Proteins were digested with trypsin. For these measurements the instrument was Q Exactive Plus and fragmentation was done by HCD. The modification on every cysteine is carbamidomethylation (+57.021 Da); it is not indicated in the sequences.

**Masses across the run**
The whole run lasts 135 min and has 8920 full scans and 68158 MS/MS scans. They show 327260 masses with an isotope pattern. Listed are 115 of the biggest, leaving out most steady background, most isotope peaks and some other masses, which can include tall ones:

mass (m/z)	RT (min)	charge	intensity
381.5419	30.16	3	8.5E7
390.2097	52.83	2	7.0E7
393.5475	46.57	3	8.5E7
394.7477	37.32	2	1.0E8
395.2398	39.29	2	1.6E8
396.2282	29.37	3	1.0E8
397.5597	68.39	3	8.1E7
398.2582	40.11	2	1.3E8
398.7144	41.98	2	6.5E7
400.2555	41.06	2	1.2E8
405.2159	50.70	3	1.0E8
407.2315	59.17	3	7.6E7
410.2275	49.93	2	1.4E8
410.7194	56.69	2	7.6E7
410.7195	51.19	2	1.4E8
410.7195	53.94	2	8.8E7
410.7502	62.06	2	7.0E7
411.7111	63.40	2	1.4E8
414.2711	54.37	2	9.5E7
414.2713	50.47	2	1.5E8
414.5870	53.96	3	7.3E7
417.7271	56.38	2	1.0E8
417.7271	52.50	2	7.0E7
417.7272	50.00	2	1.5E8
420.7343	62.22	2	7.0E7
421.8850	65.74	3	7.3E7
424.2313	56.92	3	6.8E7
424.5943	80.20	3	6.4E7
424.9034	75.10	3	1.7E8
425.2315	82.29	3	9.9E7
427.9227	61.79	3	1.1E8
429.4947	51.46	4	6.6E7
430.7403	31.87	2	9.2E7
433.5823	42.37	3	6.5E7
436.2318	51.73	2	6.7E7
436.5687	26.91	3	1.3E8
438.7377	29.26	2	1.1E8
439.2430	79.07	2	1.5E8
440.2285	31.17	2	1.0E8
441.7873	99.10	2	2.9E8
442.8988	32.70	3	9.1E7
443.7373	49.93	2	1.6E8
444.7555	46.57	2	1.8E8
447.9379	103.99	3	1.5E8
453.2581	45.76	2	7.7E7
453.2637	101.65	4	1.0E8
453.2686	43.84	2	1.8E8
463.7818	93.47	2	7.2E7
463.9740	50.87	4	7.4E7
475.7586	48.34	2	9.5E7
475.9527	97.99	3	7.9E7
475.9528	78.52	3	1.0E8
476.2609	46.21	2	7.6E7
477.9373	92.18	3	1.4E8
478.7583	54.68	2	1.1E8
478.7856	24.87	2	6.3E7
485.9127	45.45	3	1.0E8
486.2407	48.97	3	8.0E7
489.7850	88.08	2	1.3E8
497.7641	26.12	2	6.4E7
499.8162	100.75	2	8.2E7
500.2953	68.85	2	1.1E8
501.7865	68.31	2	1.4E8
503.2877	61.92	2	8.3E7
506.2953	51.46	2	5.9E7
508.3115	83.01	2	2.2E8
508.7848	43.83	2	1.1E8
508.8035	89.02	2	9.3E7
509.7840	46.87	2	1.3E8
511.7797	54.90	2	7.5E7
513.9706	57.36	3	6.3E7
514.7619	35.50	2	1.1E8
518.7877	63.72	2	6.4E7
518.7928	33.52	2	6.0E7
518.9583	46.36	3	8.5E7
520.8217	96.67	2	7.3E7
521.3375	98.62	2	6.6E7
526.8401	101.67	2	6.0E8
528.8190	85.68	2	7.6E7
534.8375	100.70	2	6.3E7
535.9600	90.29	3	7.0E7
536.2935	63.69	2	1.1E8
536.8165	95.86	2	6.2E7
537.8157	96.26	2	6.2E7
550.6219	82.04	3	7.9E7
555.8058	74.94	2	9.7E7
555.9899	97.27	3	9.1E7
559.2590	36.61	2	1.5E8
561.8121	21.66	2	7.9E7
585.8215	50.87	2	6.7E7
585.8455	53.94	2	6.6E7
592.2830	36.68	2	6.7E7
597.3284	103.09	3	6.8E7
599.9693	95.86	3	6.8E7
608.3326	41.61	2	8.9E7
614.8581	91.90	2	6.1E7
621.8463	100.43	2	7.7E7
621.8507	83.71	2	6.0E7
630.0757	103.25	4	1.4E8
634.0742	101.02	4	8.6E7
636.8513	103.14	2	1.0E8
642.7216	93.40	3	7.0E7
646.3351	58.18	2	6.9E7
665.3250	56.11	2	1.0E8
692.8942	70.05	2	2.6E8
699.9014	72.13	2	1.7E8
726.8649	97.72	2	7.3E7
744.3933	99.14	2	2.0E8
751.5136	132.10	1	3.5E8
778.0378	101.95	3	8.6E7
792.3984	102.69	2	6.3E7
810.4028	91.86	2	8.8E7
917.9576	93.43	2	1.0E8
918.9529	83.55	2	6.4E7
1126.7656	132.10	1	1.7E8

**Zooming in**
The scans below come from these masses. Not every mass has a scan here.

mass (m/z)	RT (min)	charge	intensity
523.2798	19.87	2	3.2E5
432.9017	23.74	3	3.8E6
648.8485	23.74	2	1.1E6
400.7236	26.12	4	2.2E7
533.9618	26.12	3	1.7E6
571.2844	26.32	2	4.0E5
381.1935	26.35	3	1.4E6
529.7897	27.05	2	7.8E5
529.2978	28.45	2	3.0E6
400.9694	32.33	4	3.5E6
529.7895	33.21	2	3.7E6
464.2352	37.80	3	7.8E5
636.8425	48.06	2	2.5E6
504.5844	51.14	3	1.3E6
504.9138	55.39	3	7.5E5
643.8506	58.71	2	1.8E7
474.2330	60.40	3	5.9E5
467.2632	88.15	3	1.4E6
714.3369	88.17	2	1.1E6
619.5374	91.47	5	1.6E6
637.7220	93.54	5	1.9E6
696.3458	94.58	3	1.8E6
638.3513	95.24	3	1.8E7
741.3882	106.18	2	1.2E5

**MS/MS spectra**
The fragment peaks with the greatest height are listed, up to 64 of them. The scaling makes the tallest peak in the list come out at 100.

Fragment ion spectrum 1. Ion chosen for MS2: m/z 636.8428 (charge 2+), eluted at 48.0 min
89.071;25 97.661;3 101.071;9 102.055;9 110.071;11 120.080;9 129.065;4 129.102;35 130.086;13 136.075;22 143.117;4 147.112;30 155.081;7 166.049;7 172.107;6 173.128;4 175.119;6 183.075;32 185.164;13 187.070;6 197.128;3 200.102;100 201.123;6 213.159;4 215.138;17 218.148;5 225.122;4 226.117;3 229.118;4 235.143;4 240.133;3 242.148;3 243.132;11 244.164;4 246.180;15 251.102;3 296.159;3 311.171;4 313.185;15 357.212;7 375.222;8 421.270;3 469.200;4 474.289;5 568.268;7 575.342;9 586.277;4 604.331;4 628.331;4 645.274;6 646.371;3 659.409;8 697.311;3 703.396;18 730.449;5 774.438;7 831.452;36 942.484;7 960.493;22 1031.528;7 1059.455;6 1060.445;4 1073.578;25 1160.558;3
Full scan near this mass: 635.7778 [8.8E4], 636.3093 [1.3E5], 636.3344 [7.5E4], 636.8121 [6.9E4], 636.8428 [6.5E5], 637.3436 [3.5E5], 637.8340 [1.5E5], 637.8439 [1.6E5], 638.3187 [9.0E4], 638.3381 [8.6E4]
Assigned peaks: 147.11 is y1, 246.18 is y2, 375.22 is y3, 474.29 is y4, 575.34 is y5, 646.37 is y6, 703.40 is y7, 774.44 is y8, 831.45 is y9, 960.49 is y10, 1073.58 is y11, 200.10 is b2, 313.19 is b3, 129.10 is y1-18, 130.09 is y1-17, 357.21 is y3-18, 942.48 is y10-18, 183.08 is b2-17, 296.16 is b3-17, 172.11 is a2, 628.33 is prec-17^2, 129.07 is int GA, 173.13 is int TV-28, 187.07 is int EG, 201.12 is int TV, 215.14 is int LE-28, 225.12 is int LE-18, 229.12 is int VE, 242.15 is int QL, 243.13 is int LE, 101.07 is imm Q, 102.06 is imm E
Call: AQLEGAGATVEVK (0.99)

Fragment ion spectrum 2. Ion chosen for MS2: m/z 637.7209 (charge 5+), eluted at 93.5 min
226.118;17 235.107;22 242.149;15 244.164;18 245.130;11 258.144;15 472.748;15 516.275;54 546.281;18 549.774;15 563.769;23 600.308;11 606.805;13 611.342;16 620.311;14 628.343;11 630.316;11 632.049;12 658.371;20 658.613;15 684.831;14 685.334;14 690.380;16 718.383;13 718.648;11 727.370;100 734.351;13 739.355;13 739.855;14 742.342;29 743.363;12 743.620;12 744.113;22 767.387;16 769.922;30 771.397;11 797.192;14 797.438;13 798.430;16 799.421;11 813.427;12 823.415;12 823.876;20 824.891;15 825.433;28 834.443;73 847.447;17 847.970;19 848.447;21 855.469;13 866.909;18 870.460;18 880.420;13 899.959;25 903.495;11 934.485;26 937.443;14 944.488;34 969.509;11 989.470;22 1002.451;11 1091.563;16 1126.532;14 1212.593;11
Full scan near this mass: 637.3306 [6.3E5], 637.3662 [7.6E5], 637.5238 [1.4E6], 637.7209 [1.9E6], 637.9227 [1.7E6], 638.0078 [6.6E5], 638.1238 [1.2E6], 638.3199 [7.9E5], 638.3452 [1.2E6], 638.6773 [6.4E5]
Assigned peaks: 516.28 is y5, 630.32 is y6, 727.37 is y7, 855.47 is y8, 969.51 is y9, 549.77 is y10^2, 1212.59 is y11, 606.81 is y11^2, 866.91 is y15^2, 620.31 is b15^3, 258.14 is y2-17
Call: LVDFNTQRLNHIEDYLNENKPNPGSQK picked at isotope +1 (0.50) or LVDFN(+0.98)TQRLNHIEDYLNENKPNPGSQK (0.20) or LVDFNTQRLN(+0.98)HIEDYLNENKPNPGSQK (0.15)

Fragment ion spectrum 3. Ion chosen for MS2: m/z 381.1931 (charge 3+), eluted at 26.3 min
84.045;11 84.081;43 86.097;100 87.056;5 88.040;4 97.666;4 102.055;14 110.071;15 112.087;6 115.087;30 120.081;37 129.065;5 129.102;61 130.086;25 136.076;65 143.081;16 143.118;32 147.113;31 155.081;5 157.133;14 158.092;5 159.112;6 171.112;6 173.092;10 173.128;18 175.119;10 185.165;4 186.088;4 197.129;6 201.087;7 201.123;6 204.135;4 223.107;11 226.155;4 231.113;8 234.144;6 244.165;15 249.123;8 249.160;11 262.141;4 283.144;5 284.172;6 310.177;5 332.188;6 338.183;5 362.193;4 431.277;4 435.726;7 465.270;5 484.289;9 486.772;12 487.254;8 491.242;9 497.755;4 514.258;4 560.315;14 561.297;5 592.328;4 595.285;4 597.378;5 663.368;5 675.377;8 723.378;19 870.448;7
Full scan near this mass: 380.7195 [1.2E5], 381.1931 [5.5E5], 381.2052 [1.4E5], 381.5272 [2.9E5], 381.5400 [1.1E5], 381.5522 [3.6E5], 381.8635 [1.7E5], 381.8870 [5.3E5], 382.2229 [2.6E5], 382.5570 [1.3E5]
Assigned peaks: 147.11 is y1, 204.14 is y2, 431.28 is y4, 560.32 is y5, 723.38 is y6, 362.19 is y6^2, 870.45 is y7, 435.73 is y7^2, 143.08 is b2, 129.10 is y1-18, 130.09 is y1-17, 491.24 is y8-18^2, 115.09 is a2, 84.05 is imm E-18, 84.08 is imm K-17, 102.06 is imm E, 112.09 is imm R-17, 120.08 is imm F, 136.08 is imm Y
Call: AAEFYERAGK (0.99)

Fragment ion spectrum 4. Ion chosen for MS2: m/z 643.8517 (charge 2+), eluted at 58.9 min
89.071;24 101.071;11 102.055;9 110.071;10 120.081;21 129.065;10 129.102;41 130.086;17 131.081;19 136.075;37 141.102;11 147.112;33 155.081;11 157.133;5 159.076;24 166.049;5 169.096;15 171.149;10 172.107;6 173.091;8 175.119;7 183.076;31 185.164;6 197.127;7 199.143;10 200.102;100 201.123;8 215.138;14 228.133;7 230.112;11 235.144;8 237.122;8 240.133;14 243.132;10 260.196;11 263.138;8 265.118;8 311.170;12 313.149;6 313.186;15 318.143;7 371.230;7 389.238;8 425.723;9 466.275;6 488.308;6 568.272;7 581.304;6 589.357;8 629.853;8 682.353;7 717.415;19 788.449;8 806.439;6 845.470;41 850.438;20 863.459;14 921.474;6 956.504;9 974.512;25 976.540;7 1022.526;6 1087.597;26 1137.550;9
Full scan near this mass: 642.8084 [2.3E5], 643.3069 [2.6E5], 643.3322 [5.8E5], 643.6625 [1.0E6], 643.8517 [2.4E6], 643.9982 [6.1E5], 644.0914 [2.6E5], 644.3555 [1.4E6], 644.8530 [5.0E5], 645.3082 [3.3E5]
Against scan 1, the neutral mass is about 14.02 Da heavier. The peaks in common include that scan's b2, b3 and y1. Moved by the same mass: that scan's y3 to 389.24, y4 to 488.31, y5 to 589.36, y7 to 717.42, y8 to 788.45.
Assigned peaks: 147.11 is y1, 389.24 is y3, 488.31 is y4, 589.36 is y5, 717.42 is y7, 788.45 is y8, 845.47 is y9, 974.51 is y10, 1087.60 is y11, 200.10 is b2, 313.19 is b3, 129.10 is y1-18, 130.09 is y1-17, 371.23 is y3-18, 956.50 is y10-18, 183.08 is b2-17, 172.11 is a2, 230.11 is int GAT, 101.07 is imm Q, 102.06 is imm E
Call: AQLEGAGATVE(+14.02)VK (0.65)

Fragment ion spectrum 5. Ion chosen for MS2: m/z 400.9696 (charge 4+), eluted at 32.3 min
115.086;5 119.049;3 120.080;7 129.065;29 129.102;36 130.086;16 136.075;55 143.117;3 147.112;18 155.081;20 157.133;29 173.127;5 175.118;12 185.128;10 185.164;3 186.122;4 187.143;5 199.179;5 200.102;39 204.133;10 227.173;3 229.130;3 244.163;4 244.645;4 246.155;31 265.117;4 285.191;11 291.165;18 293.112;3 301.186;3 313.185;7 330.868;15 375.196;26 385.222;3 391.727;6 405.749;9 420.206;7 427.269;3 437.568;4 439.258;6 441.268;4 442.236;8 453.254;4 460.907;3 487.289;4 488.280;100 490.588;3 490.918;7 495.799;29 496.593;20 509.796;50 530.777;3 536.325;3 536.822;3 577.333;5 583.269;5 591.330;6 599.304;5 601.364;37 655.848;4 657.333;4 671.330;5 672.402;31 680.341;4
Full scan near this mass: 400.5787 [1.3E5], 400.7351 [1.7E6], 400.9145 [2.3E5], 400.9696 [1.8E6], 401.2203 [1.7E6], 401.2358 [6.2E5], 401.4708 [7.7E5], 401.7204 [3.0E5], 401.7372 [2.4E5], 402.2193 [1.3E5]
Assigned peaks: 147.11 is y1, 204.13 is y2, 291.17 is y3, 420.21 is y4, 583.27 is y5, 530.78 is y9^2, 496.59 is y13^3, 442.24 is b4, 405.75 is b7^2, 441.27 is b8^2, 509.80 is b9^2, 591.33 is b10^2, 655.85 is b11^2, 437.57 is b11^3, 129.10 is y1-18, 130.09 is y1-17, 186.12 is y2-18, 143.12 is a2, 136.08 is imm Y
Call: IGRN(+0.98)VLRAHYESGK (0.95)

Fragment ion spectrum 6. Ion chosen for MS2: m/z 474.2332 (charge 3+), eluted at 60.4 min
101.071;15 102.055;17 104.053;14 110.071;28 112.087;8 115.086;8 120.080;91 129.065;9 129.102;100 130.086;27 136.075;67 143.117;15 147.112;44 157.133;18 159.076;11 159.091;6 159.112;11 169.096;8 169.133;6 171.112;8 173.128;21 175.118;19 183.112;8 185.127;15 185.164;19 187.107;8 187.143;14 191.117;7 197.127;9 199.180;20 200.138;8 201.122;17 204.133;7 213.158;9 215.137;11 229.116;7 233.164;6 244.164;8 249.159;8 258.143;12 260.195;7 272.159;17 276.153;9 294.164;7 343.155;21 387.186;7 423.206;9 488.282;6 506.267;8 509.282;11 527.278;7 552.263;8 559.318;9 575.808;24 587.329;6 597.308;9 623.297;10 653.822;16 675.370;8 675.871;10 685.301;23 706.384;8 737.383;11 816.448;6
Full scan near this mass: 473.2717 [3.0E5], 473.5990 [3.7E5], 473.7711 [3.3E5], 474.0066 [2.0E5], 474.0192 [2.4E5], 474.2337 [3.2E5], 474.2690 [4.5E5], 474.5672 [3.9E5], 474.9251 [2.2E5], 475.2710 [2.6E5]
Assigned peaks: 147.11 is y1, 276.15 is y2, 552.26 is y4, 623.30 is y5, 294.16 is b2, 423.21 is b3, 685.30 is b5, 343.16 is b5^2, 129.10 is y1-18, 130.09 is y1-17, 258.14 is y2-18, 387.19 is y3-18, 102.06 is imm E, 110.07 is imm H, 112.09 is imm R-17, 120.08 is imm F
Call: RHQ(+0.98)FDLAFEEK (0.99)

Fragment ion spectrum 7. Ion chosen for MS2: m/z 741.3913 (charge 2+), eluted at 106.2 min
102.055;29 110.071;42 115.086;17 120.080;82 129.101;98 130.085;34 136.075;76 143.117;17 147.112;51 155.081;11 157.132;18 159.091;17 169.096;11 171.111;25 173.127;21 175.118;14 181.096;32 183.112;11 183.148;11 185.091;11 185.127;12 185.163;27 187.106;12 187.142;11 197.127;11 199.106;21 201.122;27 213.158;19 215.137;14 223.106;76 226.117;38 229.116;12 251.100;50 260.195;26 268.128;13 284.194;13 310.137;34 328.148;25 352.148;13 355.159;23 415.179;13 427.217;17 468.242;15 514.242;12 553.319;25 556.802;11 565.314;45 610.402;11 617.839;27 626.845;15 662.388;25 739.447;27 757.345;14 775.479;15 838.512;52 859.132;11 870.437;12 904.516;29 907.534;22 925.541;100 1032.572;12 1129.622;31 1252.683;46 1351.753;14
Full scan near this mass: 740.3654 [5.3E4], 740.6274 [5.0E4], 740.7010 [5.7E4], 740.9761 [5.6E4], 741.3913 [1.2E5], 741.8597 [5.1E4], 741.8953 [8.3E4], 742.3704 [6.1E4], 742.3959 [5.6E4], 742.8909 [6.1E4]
Assigned peaks: 147.11 is y1, 260.20 is y2, 662.39 is y6, 775.48 is y7, 904.52 is y8, 1032.57 is y9, 1129.62 is y10, 565.31 is y10^2, 251.10 is b2, 352.15 is b3, 129.10 is y1-18, 130.09 is y1-17, 556.80 is y10-17^2, 223.11 is a2, 355.16 is int PQE, 468.24 is int PQEI, 102.06 is imm E, 136.08 is imm Y
Call: SYTPQEISAMILK picked at isotope +1 (0.99)

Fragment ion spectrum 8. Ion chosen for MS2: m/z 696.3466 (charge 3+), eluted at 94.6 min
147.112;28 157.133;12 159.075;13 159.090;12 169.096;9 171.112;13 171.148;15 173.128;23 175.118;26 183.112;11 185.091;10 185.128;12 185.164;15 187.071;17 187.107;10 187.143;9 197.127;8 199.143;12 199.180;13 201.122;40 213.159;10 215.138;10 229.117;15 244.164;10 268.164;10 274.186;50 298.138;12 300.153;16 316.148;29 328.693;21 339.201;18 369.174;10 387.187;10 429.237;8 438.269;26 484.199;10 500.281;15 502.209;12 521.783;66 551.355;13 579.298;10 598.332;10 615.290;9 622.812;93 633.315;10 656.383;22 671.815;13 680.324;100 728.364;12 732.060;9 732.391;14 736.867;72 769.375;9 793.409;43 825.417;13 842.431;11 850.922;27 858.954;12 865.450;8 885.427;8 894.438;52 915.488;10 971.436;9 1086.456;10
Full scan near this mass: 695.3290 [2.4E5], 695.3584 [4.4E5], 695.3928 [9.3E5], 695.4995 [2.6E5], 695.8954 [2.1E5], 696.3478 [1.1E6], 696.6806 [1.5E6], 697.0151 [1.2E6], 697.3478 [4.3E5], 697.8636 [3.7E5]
Assigned peaks: 175.12 is y1, 274.19 is y2, 500.28 is y4, 656.38 is y5, 328.69 is y5^2, 521.78 is y9^2, 579.30 is y10^2, 622.81 is y11^2, 680.32 is y12^2, 736.87 is y13^2, 793.41 is y14^2, 850.92 is y15^2, 894.44 is y16^2, 187.07 is b2, 300.15 is b3, 387.19 is b4, 502.21 is b5, 615.29 is b6, 825.42 is y7-17, 671.82 is y12-17^2, 885.43 is y16-18^2, 369.17 is b4-18, 484.20 is b5-18, 159.08 is a2, 157.13 is int LA-28, 173.13 is int IS-28, 183.11 is int IS-18, 185.13 is int LA, 201.12 is int IS, 229.12 is int DI, 298.14 is int DIS-18, 316.15 is int DIS
Call: ADISDLLDSDSLADRPEVR (0.99)

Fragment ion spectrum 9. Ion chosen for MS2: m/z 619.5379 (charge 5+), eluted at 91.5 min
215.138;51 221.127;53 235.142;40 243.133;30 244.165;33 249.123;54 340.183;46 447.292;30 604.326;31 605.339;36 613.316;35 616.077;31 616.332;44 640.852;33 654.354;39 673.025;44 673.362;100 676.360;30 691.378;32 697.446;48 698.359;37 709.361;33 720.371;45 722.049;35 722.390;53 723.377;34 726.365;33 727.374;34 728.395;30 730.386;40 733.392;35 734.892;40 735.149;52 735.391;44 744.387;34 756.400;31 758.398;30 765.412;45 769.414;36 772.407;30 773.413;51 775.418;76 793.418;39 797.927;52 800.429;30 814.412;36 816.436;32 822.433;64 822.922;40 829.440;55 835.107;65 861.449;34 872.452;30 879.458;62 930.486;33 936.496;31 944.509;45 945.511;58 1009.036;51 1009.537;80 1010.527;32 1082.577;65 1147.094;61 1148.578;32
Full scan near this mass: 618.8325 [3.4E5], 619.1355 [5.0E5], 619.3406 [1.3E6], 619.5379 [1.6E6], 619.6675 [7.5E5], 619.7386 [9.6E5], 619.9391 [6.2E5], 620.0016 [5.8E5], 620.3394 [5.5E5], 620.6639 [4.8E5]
Assigned peaks: 447.29 is y4, 697.45 is y6, 816.44 is y15^2, 1009.04 is y20^2, 673.03 is y20^3, 1082.58 is y21^2, 722.05 is y21^3, 1147.09 is y22^2, 835.11 is y24^3, 930.49 is y27^3, 1010.53 is b20^2, 722.39 is b15-18^2, 800.43 is b16-18^2, 340.18 is int PLE, 673.36 is y20^3 13C, 1009.54 is y20^2 13C
Call: GVFTGKPLEFGGSLARTEATGYGVHLTAKK picked at isotope +1 (0.80)

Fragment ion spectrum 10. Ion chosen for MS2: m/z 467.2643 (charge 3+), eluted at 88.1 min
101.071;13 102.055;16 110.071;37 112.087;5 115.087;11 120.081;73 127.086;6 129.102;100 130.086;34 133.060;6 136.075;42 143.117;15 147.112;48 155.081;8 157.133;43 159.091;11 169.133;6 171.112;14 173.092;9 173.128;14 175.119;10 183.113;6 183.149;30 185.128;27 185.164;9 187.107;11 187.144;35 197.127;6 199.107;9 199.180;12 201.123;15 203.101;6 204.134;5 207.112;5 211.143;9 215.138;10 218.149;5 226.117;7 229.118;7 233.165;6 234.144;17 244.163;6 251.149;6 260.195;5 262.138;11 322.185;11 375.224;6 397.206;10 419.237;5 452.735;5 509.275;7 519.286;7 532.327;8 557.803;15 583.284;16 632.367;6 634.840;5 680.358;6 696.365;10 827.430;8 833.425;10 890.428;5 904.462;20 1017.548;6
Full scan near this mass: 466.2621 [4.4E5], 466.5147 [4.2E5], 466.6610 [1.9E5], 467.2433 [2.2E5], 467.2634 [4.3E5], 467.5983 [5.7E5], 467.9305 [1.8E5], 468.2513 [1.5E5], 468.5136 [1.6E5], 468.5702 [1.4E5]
Assigned peaks: 147.11 is y1, 234.14 is y2, 397.21 is y3, 199.11 is y3^2, 583.28 is y4, 696.37 is y5, 833.43 is y6, 904.46 is y7, 452.74 is y7^2, 1017.55 is y8, 509.28 is y8^2, 557.80 is y9^2, 185.13 is b2, 129.10 is y1-18, 130.09 is y1-17, 634.84 is y11-18^2, 157.13 is a2, 322.19 is int IAH, 419.24 is int PIAH, 110.07 is imm H, 136.08 is imm Y, 159.09 is imm W
Call: LATPIAHIWYSK (0.99)

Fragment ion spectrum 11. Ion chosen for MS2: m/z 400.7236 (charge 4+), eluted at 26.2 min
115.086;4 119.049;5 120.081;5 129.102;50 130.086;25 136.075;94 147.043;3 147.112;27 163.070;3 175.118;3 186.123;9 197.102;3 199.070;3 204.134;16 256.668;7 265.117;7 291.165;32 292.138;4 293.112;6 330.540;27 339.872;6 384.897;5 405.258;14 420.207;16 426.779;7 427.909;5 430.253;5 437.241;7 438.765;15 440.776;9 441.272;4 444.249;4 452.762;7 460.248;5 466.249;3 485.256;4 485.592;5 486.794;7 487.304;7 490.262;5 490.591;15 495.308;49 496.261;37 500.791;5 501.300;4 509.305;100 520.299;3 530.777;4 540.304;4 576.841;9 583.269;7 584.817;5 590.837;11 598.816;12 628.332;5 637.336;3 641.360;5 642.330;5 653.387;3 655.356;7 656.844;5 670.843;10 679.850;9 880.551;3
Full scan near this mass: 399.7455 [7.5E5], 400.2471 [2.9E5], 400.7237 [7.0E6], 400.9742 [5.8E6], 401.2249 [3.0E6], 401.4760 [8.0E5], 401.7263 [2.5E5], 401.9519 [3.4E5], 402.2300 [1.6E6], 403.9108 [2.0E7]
Compared with scan 5, this peptide measures about 0.98 Da lighter. Recurring here: scan 5's y1, y2, y3, y4, y5 and y9^2. Shifted by that mass, divided by the ion's charge: that scan's b7^2 to 405.26, b8^2 to 440.78, b9^2 to 509.31, b10^2 to 590.84, b11^2 to 655.36.
Assigned peaks: 147.11 is y1, 204.13 is y2, 291.17 is y3, 420.21 is y4, 583.27 is y5, 292.14 is y5^2, 530.78 is y9^2, 637.34 is y11^2, 496.26 is y13^3, 405.26 is b7^2, 880.55 is b8, 440.78 is b8^2, 509.31 is b9^2, 339.87 is b9^3, 590.84 is b10^2, 655.36 is b11^2, 437.24 is b11^3, 466.25 is b12^3, 485.26 is b13^3, 129.10 is y1-18, 130.09 is y1-17, 186.12 is y2-18, 628.33 is y11-18^2, 500.79 is b9-17^2, 265.12 is int YE-28, 293.11 is int YE, 136.08 is imm Y, 485.59 is b13^3 13C
Call: IGRNVLRAHYESGK (0.99)

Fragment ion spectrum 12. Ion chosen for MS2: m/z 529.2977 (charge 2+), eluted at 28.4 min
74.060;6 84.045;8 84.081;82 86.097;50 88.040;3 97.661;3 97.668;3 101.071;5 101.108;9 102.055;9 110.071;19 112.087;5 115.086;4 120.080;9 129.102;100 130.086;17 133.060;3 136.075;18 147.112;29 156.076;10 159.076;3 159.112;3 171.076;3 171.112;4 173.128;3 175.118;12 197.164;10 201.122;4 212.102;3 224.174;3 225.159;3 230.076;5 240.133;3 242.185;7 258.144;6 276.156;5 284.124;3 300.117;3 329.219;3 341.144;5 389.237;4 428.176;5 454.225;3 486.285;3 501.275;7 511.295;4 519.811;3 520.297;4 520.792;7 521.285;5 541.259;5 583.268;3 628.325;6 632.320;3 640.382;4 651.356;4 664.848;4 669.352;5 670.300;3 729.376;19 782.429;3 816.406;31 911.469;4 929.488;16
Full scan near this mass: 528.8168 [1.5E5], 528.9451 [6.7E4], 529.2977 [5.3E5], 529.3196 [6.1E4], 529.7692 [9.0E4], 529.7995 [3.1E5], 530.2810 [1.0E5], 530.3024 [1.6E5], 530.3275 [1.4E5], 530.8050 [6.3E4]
Assigned peaks: 147.11 is y1, 276.16 is y2, 389.24 is y3, 632.32 is y5, 729.38 is y6, 816.41 is y7, 929.49 is y8, 242.19 is b2, 329.22 is b3, 669.35 is b6, 782.43 is b7, 911.47 is b8, 129.10 is y1-18, 130.09 is y1-17, 258.14 is y2-18, 224.17 is b2-18, 225.16 is b2-17, 101.11 is a1, 520.30 is prec-18^2, 341.14 is int PNE, 428.18 is int SPNE, 454.23 is int PNEL, 583.27 is int PNELE, 84.05 is imm E-18, 84.08 is imm K-17, 86.10 is imm L/I, 102.06 is imm E
Call: KLSPNELEK (0.99)

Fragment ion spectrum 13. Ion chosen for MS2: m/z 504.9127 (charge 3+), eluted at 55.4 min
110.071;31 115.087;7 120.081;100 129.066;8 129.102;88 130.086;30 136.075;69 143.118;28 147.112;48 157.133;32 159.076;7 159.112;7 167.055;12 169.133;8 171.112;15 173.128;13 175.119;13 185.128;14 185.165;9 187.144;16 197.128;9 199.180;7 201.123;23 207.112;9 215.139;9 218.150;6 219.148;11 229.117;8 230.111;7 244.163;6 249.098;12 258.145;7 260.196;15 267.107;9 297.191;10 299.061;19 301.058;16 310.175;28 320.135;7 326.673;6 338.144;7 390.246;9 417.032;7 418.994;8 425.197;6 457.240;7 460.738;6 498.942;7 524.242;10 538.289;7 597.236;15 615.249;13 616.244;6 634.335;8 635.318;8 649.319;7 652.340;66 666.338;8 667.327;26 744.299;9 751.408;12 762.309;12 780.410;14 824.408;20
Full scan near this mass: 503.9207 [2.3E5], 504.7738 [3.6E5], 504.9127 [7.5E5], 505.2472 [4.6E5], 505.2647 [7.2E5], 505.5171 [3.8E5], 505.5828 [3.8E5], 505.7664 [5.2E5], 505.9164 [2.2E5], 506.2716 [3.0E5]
Assigned peaks: 147.11 is y1, 390.25 is y3, 652.34 is y5, 326.67 is y5^2, 751.41 is y6, 267.11 is b2, 338.14 is b3, 615.25 is b5, 129.10 is y1-18, 130.09 is y1-17, 634.34 is y5-18, 635.32 is y5-17, 249.10 is b2-18, 320.14 is b3-18, 597.24 is b5-18, 110.07 is imm H, 120.08 is imm F, 136.08 is imm Y
Call: EHAYNFVFN(+0.98)RSK (0.95)

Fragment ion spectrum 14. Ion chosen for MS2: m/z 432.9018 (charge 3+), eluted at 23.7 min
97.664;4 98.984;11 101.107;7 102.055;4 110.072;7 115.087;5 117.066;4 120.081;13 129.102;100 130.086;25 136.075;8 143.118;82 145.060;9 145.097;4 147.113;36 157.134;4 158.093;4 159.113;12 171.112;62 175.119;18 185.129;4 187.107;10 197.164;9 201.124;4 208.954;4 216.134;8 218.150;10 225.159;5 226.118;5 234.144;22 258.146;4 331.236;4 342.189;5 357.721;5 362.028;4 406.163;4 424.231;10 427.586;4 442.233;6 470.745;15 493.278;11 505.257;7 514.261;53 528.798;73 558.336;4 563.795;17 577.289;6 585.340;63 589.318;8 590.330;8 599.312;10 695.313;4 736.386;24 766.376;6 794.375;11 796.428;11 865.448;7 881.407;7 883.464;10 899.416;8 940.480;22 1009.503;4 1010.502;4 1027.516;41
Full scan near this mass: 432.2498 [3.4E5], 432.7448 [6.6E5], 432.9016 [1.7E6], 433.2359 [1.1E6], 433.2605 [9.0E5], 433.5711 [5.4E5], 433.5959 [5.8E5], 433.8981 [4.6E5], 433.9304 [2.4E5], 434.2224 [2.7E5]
Assigned peaks: 147.11 is y1, 234.14 is y2, 796.43 is y7, 883.46 is y8, 442.23 is y8^2, 940.48 is y9, 470.75 is y9^2, 1027.52 is y10, 514.26 is y10^2, 563.80 is y11^2, 599.31 is y12^2, 171.11 is b2, 129.10 is y1-18, 130.09 is y1-17, 216.13 is y2-18, 865.45 is y8-18, 1009.50 is y10-18, 505.26 is y10-18^2, 143.12 is a2, 117.07 is int SG-28, 145.06 is int SG, 159.11 is int VS-28, 187.11 is int VS, 258.15 is int AVS, 101.11 is imm K, 136.08 is imm Y, 1010.50 is y10-18 13C
Call: VAVSGSGSRYVSK (0.99)

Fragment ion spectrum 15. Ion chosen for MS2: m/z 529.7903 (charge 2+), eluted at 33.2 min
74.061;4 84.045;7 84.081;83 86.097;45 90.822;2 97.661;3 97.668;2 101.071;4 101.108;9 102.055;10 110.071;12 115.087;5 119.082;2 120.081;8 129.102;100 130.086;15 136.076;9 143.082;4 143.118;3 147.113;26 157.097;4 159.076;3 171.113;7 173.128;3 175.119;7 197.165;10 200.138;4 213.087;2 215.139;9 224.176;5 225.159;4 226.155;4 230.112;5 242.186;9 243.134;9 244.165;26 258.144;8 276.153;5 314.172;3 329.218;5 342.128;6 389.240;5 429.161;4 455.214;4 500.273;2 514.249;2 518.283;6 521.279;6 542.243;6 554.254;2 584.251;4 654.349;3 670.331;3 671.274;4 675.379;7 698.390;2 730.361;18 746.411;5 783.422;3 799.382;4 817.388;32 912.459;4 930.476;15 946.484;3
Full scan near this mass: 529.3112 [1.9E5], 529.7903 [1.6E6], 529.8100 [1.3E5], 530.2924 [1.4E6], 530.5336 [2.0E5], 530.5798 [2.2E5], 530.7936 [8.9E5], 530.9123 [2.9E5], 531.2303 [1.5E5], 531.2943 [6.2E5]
Compared with scan 12, this peptide measures about 0.99 Da heavier. The peaks in common include that scan's b2, b3, y1, y2 and y3. Shifted by that mass: that scan's b6 to 670.33, b7 to 783.42, b8 to 912.46, y6 to 730.36, y7 to 817.39.
Assigned peaks: 147.11 is y1, 276.15 is y2, 389.24 is y3, 518.28 is y4, 730.36 is y6, 817.39 is y7, 930.48 is y8, 242.19 is b2, 329.22 is b3, 670.33 is b6, 783.42 is b7, 912.46 is b8, 129.10 is y1-18, 130.09 is y1-17, 258.14 is y2-18, 500.27 is y4-18, 799.38 is y7-18, 224.18 is b2-18, 225.16 is b2-17, 101.11 is a1, 521.28 is prec-17^2, 342.13 is int PN(+0.98)E, 429.16 is int SPN(+0.98)E, 455.21 is int PN(+0.98)EL, 584.25 is int PN(+0.98)ELE, 84.05 is imm E-18, 84.08 is imm K-17, 86.10 is imm L/I, 102.06 is imm E
Call: KLSPN(+0.98)ELEK (0.98)

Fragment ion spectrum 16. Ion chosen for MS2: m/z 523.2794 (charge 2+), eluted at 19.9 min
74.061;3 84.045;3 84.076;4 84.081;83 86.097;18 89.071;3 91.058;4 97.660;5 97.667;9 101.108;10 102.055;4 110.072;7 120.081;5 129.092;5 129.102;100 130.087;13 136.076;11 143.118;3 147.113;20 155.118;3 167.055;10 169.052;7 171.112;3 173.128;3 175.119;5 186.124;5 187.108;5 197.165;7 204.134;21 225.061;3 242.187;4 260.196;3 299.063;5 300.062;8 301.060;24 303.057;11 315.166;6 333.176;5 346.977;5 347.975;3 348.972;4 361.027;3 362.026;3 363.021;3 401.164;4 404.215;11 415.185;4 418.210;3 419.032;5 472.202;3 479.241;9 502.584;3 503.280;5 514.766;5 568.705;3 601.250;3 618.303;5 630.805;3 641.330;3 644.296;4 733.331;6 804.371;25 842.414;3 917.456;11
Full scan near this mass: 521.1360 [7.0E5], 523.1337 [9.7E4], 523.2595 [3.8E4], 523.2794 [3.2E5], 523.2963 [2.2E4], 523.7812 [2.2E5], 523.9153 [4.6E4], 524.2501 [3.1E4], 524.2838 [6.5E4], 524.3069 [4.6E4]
Assigned peaks: 147.11 is y1, 204.13 is y2, 333.18 is y3, 404.22 is y4, 503.28 is y5, 618.30 is y6, 733.33 is y7, 804.37 is y8, 917.46 is y9, 242.19 is b2, 842.41 is b8, 129.10 is y1-18, 130.09 is y1-17, 186.12 is y2-18, 187.11 is y2-17, 315.17 is y3-18, 101.11 is a1, 514.77 is prec-17^2, 401.16 is int ADN(+0.98)V, 84.05 is imm E-18, 84.08 is imm K-17, 86.10 is imm L/I, 102.06 is imm E
Call: KLADN(+0.98)VAEGK (0.99)

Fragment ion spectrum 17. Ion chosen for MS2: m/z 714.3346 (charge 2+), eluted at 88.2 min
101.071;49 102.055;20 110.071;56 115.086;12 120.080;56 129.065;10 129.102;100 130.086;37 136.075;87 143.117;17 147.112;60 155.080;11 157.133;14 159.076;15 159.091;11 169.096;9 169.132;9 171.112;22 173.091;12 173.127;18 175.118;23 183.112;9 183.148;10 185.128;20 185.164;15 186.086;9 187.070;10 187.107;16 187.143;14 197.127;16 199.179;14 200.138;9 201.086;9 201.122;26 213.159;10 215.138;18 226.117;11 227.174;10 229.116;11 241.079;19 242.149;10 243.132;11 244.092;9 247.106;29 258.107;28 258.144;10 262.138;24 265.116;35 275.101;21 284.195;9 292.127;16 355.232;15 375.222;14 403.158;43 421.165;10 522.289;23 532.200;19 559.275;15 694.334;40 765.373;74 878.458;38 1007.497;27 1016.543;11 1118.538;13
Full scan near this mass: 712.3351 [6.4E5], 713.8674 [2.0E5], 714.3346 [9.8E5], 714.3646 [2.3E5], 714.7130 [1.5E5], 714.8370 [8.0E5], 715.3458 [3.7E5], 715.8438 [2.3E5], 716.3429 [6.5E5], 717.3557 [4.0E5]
Assigned peaks: 147.11 is y1, 262.14 is y2, 375.22 is y3, 522.29 is y4, 694.33 is y6, 765.37 is y7, 878.46 is y8, 1007.50 is y9, 421.17 is b3, 129.10 is y1-18, 130.09 is y1-17, 1118.54 is y10-17, 559.28 is y10-18^2, 275.10 is b2-18, 403.16 is b3-18, 532.20 is b4-18, 102.06 is a1, 265.12 is a2, 129.07 is int AG, 157.13 is int IA-28, 185.13 is int IA, 201.12 is int LD-28, 215.14 is int EI-28, 229.12 is int LD, 242.15 is int IAG, 243.13 is int EI, 244.09 is int AGD, 258.11 is int QE, 292.13 is int YQ, 101.07 is imm Q, 120.08 is imm F, 136.08 is imm Y
Call: EYQEIAGDFLDK (0.99)

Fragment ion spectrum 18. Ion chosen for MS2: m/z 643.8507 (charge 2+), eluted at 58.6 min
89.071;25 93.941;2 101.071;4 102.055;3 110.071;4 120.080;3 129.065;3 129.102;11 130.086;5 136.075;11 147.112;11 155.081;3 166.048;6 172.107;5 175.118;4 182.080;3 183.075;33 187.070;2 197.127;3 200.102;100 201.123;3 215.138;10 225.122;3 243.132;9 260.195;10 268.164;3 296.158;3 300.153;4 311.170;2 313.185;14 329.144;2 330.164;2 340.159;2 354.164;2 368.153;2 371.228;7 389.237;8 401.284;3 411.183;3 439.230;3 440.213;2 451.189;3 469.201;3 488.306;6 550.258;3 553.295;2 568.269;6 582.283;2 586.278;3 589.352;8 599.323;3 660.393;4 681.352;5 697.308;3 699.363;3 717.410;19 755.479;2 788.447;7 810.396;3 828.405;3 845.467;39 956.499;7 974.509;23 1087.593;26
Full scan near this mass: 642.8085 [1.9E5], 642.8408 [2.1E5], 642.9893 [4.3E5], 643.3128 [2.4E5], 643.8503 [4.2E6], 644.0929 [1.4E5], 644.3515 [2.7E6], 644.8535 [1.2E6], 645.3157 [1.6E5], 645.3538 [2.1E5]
Assigned peaks: 147.11 is y1, 389.24 is y3, 488.31 is y4, 589.35 is y5, 660.39 is y6, 717.41 is y7, 788.45 is y8, 845.47 is y9, 974.51 is y10, 1087.59 is y11, 200.10 is b2, 313.19 is b3, 129.10 is y1-18, 130.09 is y1-17, 371.23 is y3-18, 956.50 is y10-18, 599.32 is y12-18^2, 183.08 is b2-17, 296.16 is b3-17, 172.11 is a2, 129.07 is int GA, 187.07 is int EG, 201.12 is int TV, 215.14 is int LE-28, 225.12 is int LE-18, 243.13 is int LE, 300.15 is int LEG, 101.07 is imm Q, 102.06 is imm E
Call: AQLEGAGATVE(+14.02)VK (0.50)

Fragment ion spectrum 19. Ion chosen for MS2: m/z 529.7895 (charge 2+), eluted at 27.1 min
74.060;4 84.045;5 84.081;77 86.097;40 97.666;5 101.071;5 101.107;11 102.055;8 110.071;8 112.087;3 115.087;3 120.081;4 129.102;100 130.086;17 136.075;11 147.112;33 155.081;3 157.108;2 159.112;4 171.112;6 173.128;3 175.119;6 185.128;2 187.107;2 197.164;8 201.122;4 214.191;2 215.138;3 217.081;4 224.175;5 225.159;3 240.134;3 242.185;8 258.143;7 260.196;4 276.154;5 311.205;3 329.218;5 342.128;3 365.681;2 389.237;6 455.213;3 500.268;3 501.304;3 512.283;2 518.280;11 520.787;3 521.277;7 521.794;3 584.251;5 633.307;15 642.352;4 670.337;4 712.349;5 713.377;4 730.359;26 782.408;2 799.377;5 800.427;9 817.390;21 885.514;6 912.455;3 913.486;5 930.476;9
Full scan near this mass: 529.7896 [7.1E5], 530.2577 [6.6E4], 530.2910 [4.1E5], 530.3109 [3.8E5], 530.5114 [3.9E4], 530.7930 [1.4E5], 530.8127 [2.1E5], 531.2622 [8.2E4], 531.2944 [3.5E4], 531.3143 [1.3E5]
The same precursor as scan 15, but 6 min earlier. Recurring here: that scan's b8, y1, y2, y3, y4, y6, y7 and y8.
Assigned peaks: 147.11 is y1, 276.15 is y2, 389.24 is y3, 518.28 is y4, 633.31 is y5, 730.36 is y6, 365.68 is y6^2, 817.39 is y7, 930.48 is y8, 242.19 is b2, 329.22 is b3, 670.34 is b6, 912.46 is b8, 129.10 is y1-18, 130.09 is y1-17, 258.14 is y2-18, 500.27 is y4-18, 712.35 is y6-18, 799.38 is y7-18, 224.18 is b2-18, 225.16 is b2-17, 311.21 is b3-18, 101.11 is a1, 214.19 is a2, 520.79 is prec-18^2, 521.28 is prec-17^2, 173.13 is int LS-28, 201.12 is int LS, 342.13 is int PN(+0.98)E, 455.21 is int PN(+0.98)EL, 584.25 is int PN(+0.98)ELE, 84.05 is imm E-18, 84.08 is imm K-17, 86.10 is imm L/I, 102.06 is imm E
Call: KLSPN(+0.98)ELEK (0.99)

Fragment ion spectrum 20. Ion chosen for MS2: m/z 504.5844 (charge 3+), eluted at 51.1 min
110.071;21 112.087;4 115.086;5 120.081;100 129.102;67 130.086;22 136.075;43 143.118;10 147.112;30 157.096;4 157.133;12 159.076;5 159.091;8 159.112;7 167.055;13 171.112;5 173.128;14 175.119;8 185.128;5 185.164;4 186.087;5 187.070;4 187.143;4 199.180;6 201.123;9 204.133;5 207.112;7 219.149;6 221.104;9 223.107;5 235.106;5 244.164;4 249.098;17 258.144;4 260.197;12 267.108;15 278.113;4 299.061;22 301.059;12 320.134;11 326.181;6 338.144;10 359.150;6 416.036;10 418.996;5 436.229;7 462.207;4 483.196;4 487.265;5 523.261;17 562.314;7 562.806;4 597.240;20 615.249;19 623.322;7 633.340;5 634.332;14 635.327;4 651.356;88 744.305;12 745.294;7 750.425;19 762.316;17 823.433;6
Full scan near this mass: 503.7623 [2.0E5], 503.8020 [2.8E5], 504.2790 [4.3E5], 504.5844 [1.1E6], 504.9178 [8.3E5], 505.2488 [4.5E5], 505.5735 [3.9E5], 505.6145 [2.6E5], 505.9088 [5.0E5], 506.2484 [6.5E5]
Compared with scan 13, this peptide measures about 0.98 Da lighter. The peaks in common include that scan's b2, b3, b5 and y1. Shifted by that mass, divided by the ion's charge: scan 13's y5 to 651.36, y5^2 to 326.18, y6 to 750.43.
Assigned peaks: 147.11 is y1, 651.36 is y5, 326.18 is y5^2, 750.43 is y6, 623.32 is y10^2, 267.11 is b2, 338.14 is b3, 615.25 is b5, 762.32 is b6, 129.10 is y1-18, 130.09 is y1-17, 487.27 is y4-17, 633.34 is y5-18, 634.33 is y5-17, 249.10 is b2-18, 320.13 is b3-18, 483.20 is b4-18, 597.24 is b5-18, 744.31 is b6-18, 745.29 is b6-17, 207.11 is int AY-28, 235.11 is int AY, 278.11 is int YN, 110.07 is imm H, 112.09 is imm R-17, 120.08 is imm F, 136.08 is imm Y
Call: EHAYNFVFNRSK (0.99)

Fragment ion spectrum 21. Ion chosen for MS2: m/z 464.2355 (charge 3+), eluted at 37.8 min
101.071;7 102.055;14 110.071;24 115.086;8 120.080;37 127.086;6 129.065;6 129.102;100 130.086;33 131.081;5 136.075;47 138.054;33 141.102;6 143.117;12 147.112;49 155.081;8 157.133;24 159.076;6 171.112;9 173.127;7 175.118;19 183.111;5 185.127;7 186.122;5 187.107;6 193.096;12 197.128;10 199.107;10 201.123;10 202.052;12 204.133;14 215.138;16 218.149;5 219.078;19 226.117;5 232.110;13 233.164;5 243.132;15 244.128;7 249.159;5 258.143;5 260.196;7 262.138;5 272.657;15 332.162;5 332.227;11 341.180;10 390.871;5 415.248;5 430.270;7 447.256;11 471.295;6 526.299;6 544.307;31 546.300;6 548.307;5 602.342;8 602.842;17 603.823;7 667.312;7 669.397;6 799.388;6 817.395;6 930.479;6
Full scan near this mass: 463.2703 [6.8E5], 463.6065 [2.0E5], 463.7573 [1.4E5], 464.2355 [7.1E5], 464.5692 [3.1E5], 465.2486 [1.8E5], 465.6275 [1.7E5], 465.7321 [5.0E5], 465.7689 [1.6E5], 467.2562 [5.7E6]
Assigned peaks: 147.11 is y1, 204.13 is y2, 332.23 is y3, 447.26 is y4, 544.31 is y5, 272.66 is y5^2, 817.40 is y8, 930.48 is y9, 219.08 is b2, 332.16 is b3, 129.10 is y1-18, 130.09 is y1-17, 186.12 is y2-18, 187.11 is y2-17, 799.39 is y8-18, 155.08 is b2-64, 341.18 is int PN(+0.98)K, 102.06 is imm E
Call: AM(+15.99)IELDGTPN(+0.98)KGK (0.99)

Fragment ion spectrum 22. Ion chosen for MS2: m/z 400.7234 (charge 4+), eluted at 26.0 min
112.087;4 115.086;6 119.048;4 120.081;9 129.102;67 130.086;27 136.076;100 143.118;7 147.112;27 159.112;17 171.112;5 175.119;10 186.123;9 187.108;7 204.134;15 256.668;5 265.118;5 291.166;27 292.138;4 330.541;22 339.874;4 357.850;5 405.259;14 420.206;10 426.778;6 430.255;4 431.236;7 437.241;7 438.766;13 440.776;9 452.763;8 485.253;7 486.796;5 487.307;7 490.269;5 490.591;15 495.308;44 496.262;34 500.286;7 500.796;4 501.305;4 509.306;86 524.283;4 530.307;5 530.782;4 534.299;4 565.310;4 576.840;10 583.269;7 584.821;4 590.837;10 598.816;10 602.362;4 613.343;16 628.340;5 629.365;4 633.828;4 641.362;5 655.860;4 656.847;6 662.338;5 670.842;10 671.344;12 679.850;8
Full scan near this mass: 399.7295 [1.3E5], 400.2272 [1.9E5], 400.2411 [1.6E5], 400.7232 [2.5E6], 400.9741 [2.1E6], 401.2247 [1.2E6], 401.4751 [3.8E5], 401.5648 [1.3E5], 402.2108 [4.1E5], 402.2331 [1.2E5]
Same precursor as scan 11 and at about the same time. Shared peaks include that scan's y1, y2, y3, y4, y5, y5^2, y9^2 and y13^3.
Assigned peaks: 147.11 is y1, 204.13 is y2, 291.17 is y3, 420.21 is y4, 583.27 is y5, 292.14 is y5^2, 530.78 is y9^2, 496.26 is y13^3, 171.11 is b2, 405.26 is b7^2, 440.78 is b8^2, 509.31 is b9^2, 339.87 is b9^3, 590.84 is b10^2, 437.24 is b11^3, 485.25 is b13^3, 129.10 is y1-18, 130.09 is y1-17, 186.12 is y2-18, 187.11 is y2-17, 500.80 is b9-17^2, 143.12 is a2, 112.09 is imm R-17, 136.08 is imm Y
Call: IGRNVLRAHYESGK (0.99)

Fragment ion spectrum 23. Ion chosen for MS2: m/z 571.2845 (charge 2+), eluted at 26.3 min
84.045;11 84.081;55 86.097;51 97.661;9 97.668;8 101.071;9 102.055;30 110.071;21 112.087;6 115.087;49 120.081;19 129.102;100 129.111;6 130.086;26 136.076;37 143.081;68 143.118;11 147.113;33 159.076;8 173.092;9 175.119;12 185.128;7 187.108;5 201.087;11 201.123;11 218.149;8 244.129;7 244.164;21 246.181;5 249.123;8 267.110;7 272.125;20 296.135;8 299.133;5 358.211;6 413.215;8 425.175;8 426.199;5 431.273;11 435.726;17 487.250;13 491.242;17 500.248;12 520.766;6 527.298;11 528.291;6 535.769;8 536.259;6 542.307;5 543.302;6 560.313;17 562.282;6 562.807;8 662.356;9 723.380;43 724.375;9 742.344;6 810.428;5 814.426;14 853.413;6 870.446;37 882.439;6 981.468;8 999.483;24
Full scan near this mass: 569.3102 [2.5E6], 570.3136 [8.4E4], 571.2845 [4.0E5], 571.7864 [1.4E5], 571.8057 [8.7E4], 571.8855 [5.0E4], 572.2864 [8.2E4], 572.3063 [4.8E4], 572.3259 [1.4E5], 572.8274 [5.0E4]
Same neutral mass as scan 3, at another charge and at about the same time. Recurring here: scan 3's b2, y1, y4, y5, y6, y7 and y7^2.
Assigned peaks: 147.11 is y1, 431.27 is y4, 560.31 is y5, 723.38 is y6, 870.45 is y7, 435.73 is y7^2, 999.48 is y8, 500.25 is y8^2, 535.77 is y9^2, 143.08 is b2, 272.13 is b3, 129.10 is y1-18, 130.09 is y1-17, 187.11 is y2-17, 542.31 is y5-18, 853.41 is y7-17, 981.47 is y8-18, 491.24 is y8-18^2, 115.09 is a2, 244.13 is a3, 562.28 is prec-18^2, 173.09 is int AE-28, 201.09 is int AE, 84.05 is imm E-18, 84.08 is imm K-17, 102.06 is imm E, 112.09 is imm R-17, 120.08 is imm F, 136.08 is imm Y
Call: AAEFYERAGK (0.99)

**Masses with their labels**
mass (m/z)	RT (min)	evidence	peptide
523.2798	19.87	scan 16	KLADN(+0.98)VAEGK
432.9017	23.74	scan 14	VAVSGSGSRYVSK
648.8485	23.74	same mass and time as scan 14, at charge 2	VAVSGSGSRYVSK
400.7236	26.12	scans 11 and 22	IGRNVLRAHYESGK
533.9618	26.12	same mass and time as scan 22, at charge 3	IGRNVLRAHYESGK
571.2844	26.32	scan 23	AAEFYERAGK
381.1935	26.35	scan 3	AAEFYERAGK
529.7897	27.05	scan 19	KLSPN(+0.98)ELEK
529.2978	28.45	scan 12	KLSPNELEK
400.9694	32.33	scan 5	IGRN(+0.98)VLRAHYESGK
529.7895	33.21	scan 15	KLSPN(+0.98)ELEK
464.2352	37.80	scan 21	AM(+15.99)IELDGTPN(+0.98)KGK
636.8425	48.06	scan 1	AQLEGAGATVEVK
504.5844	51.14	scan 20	EHAYNFVFNRSK
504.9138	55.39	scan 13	EHAYNFVFN(+0.98)RSK
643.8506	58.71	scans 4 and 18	AQLEGAGATVE(+14.02)VK (uncertain)
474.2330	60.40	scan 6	RHQ(+0.98)FDLAFEEK
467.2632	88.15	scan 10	LATPIAHIWYSK
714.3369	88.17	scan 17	EYQEIAGDFLDK
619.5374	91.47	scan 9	GVFTGKPLEFGGSLARTEATGYGVHLTAKK picked at isotope +1 (uncertain)
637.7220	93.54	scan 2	LVDFNTQRLNHIEDYLNENKPNPGSQK picked at isotope +1 (uncertain)
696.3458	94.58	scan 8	ADISDLLDSDSLADRPEVR
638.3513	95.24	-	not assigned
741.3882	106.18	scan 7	SYTPQEISAMILK picked at isotope +1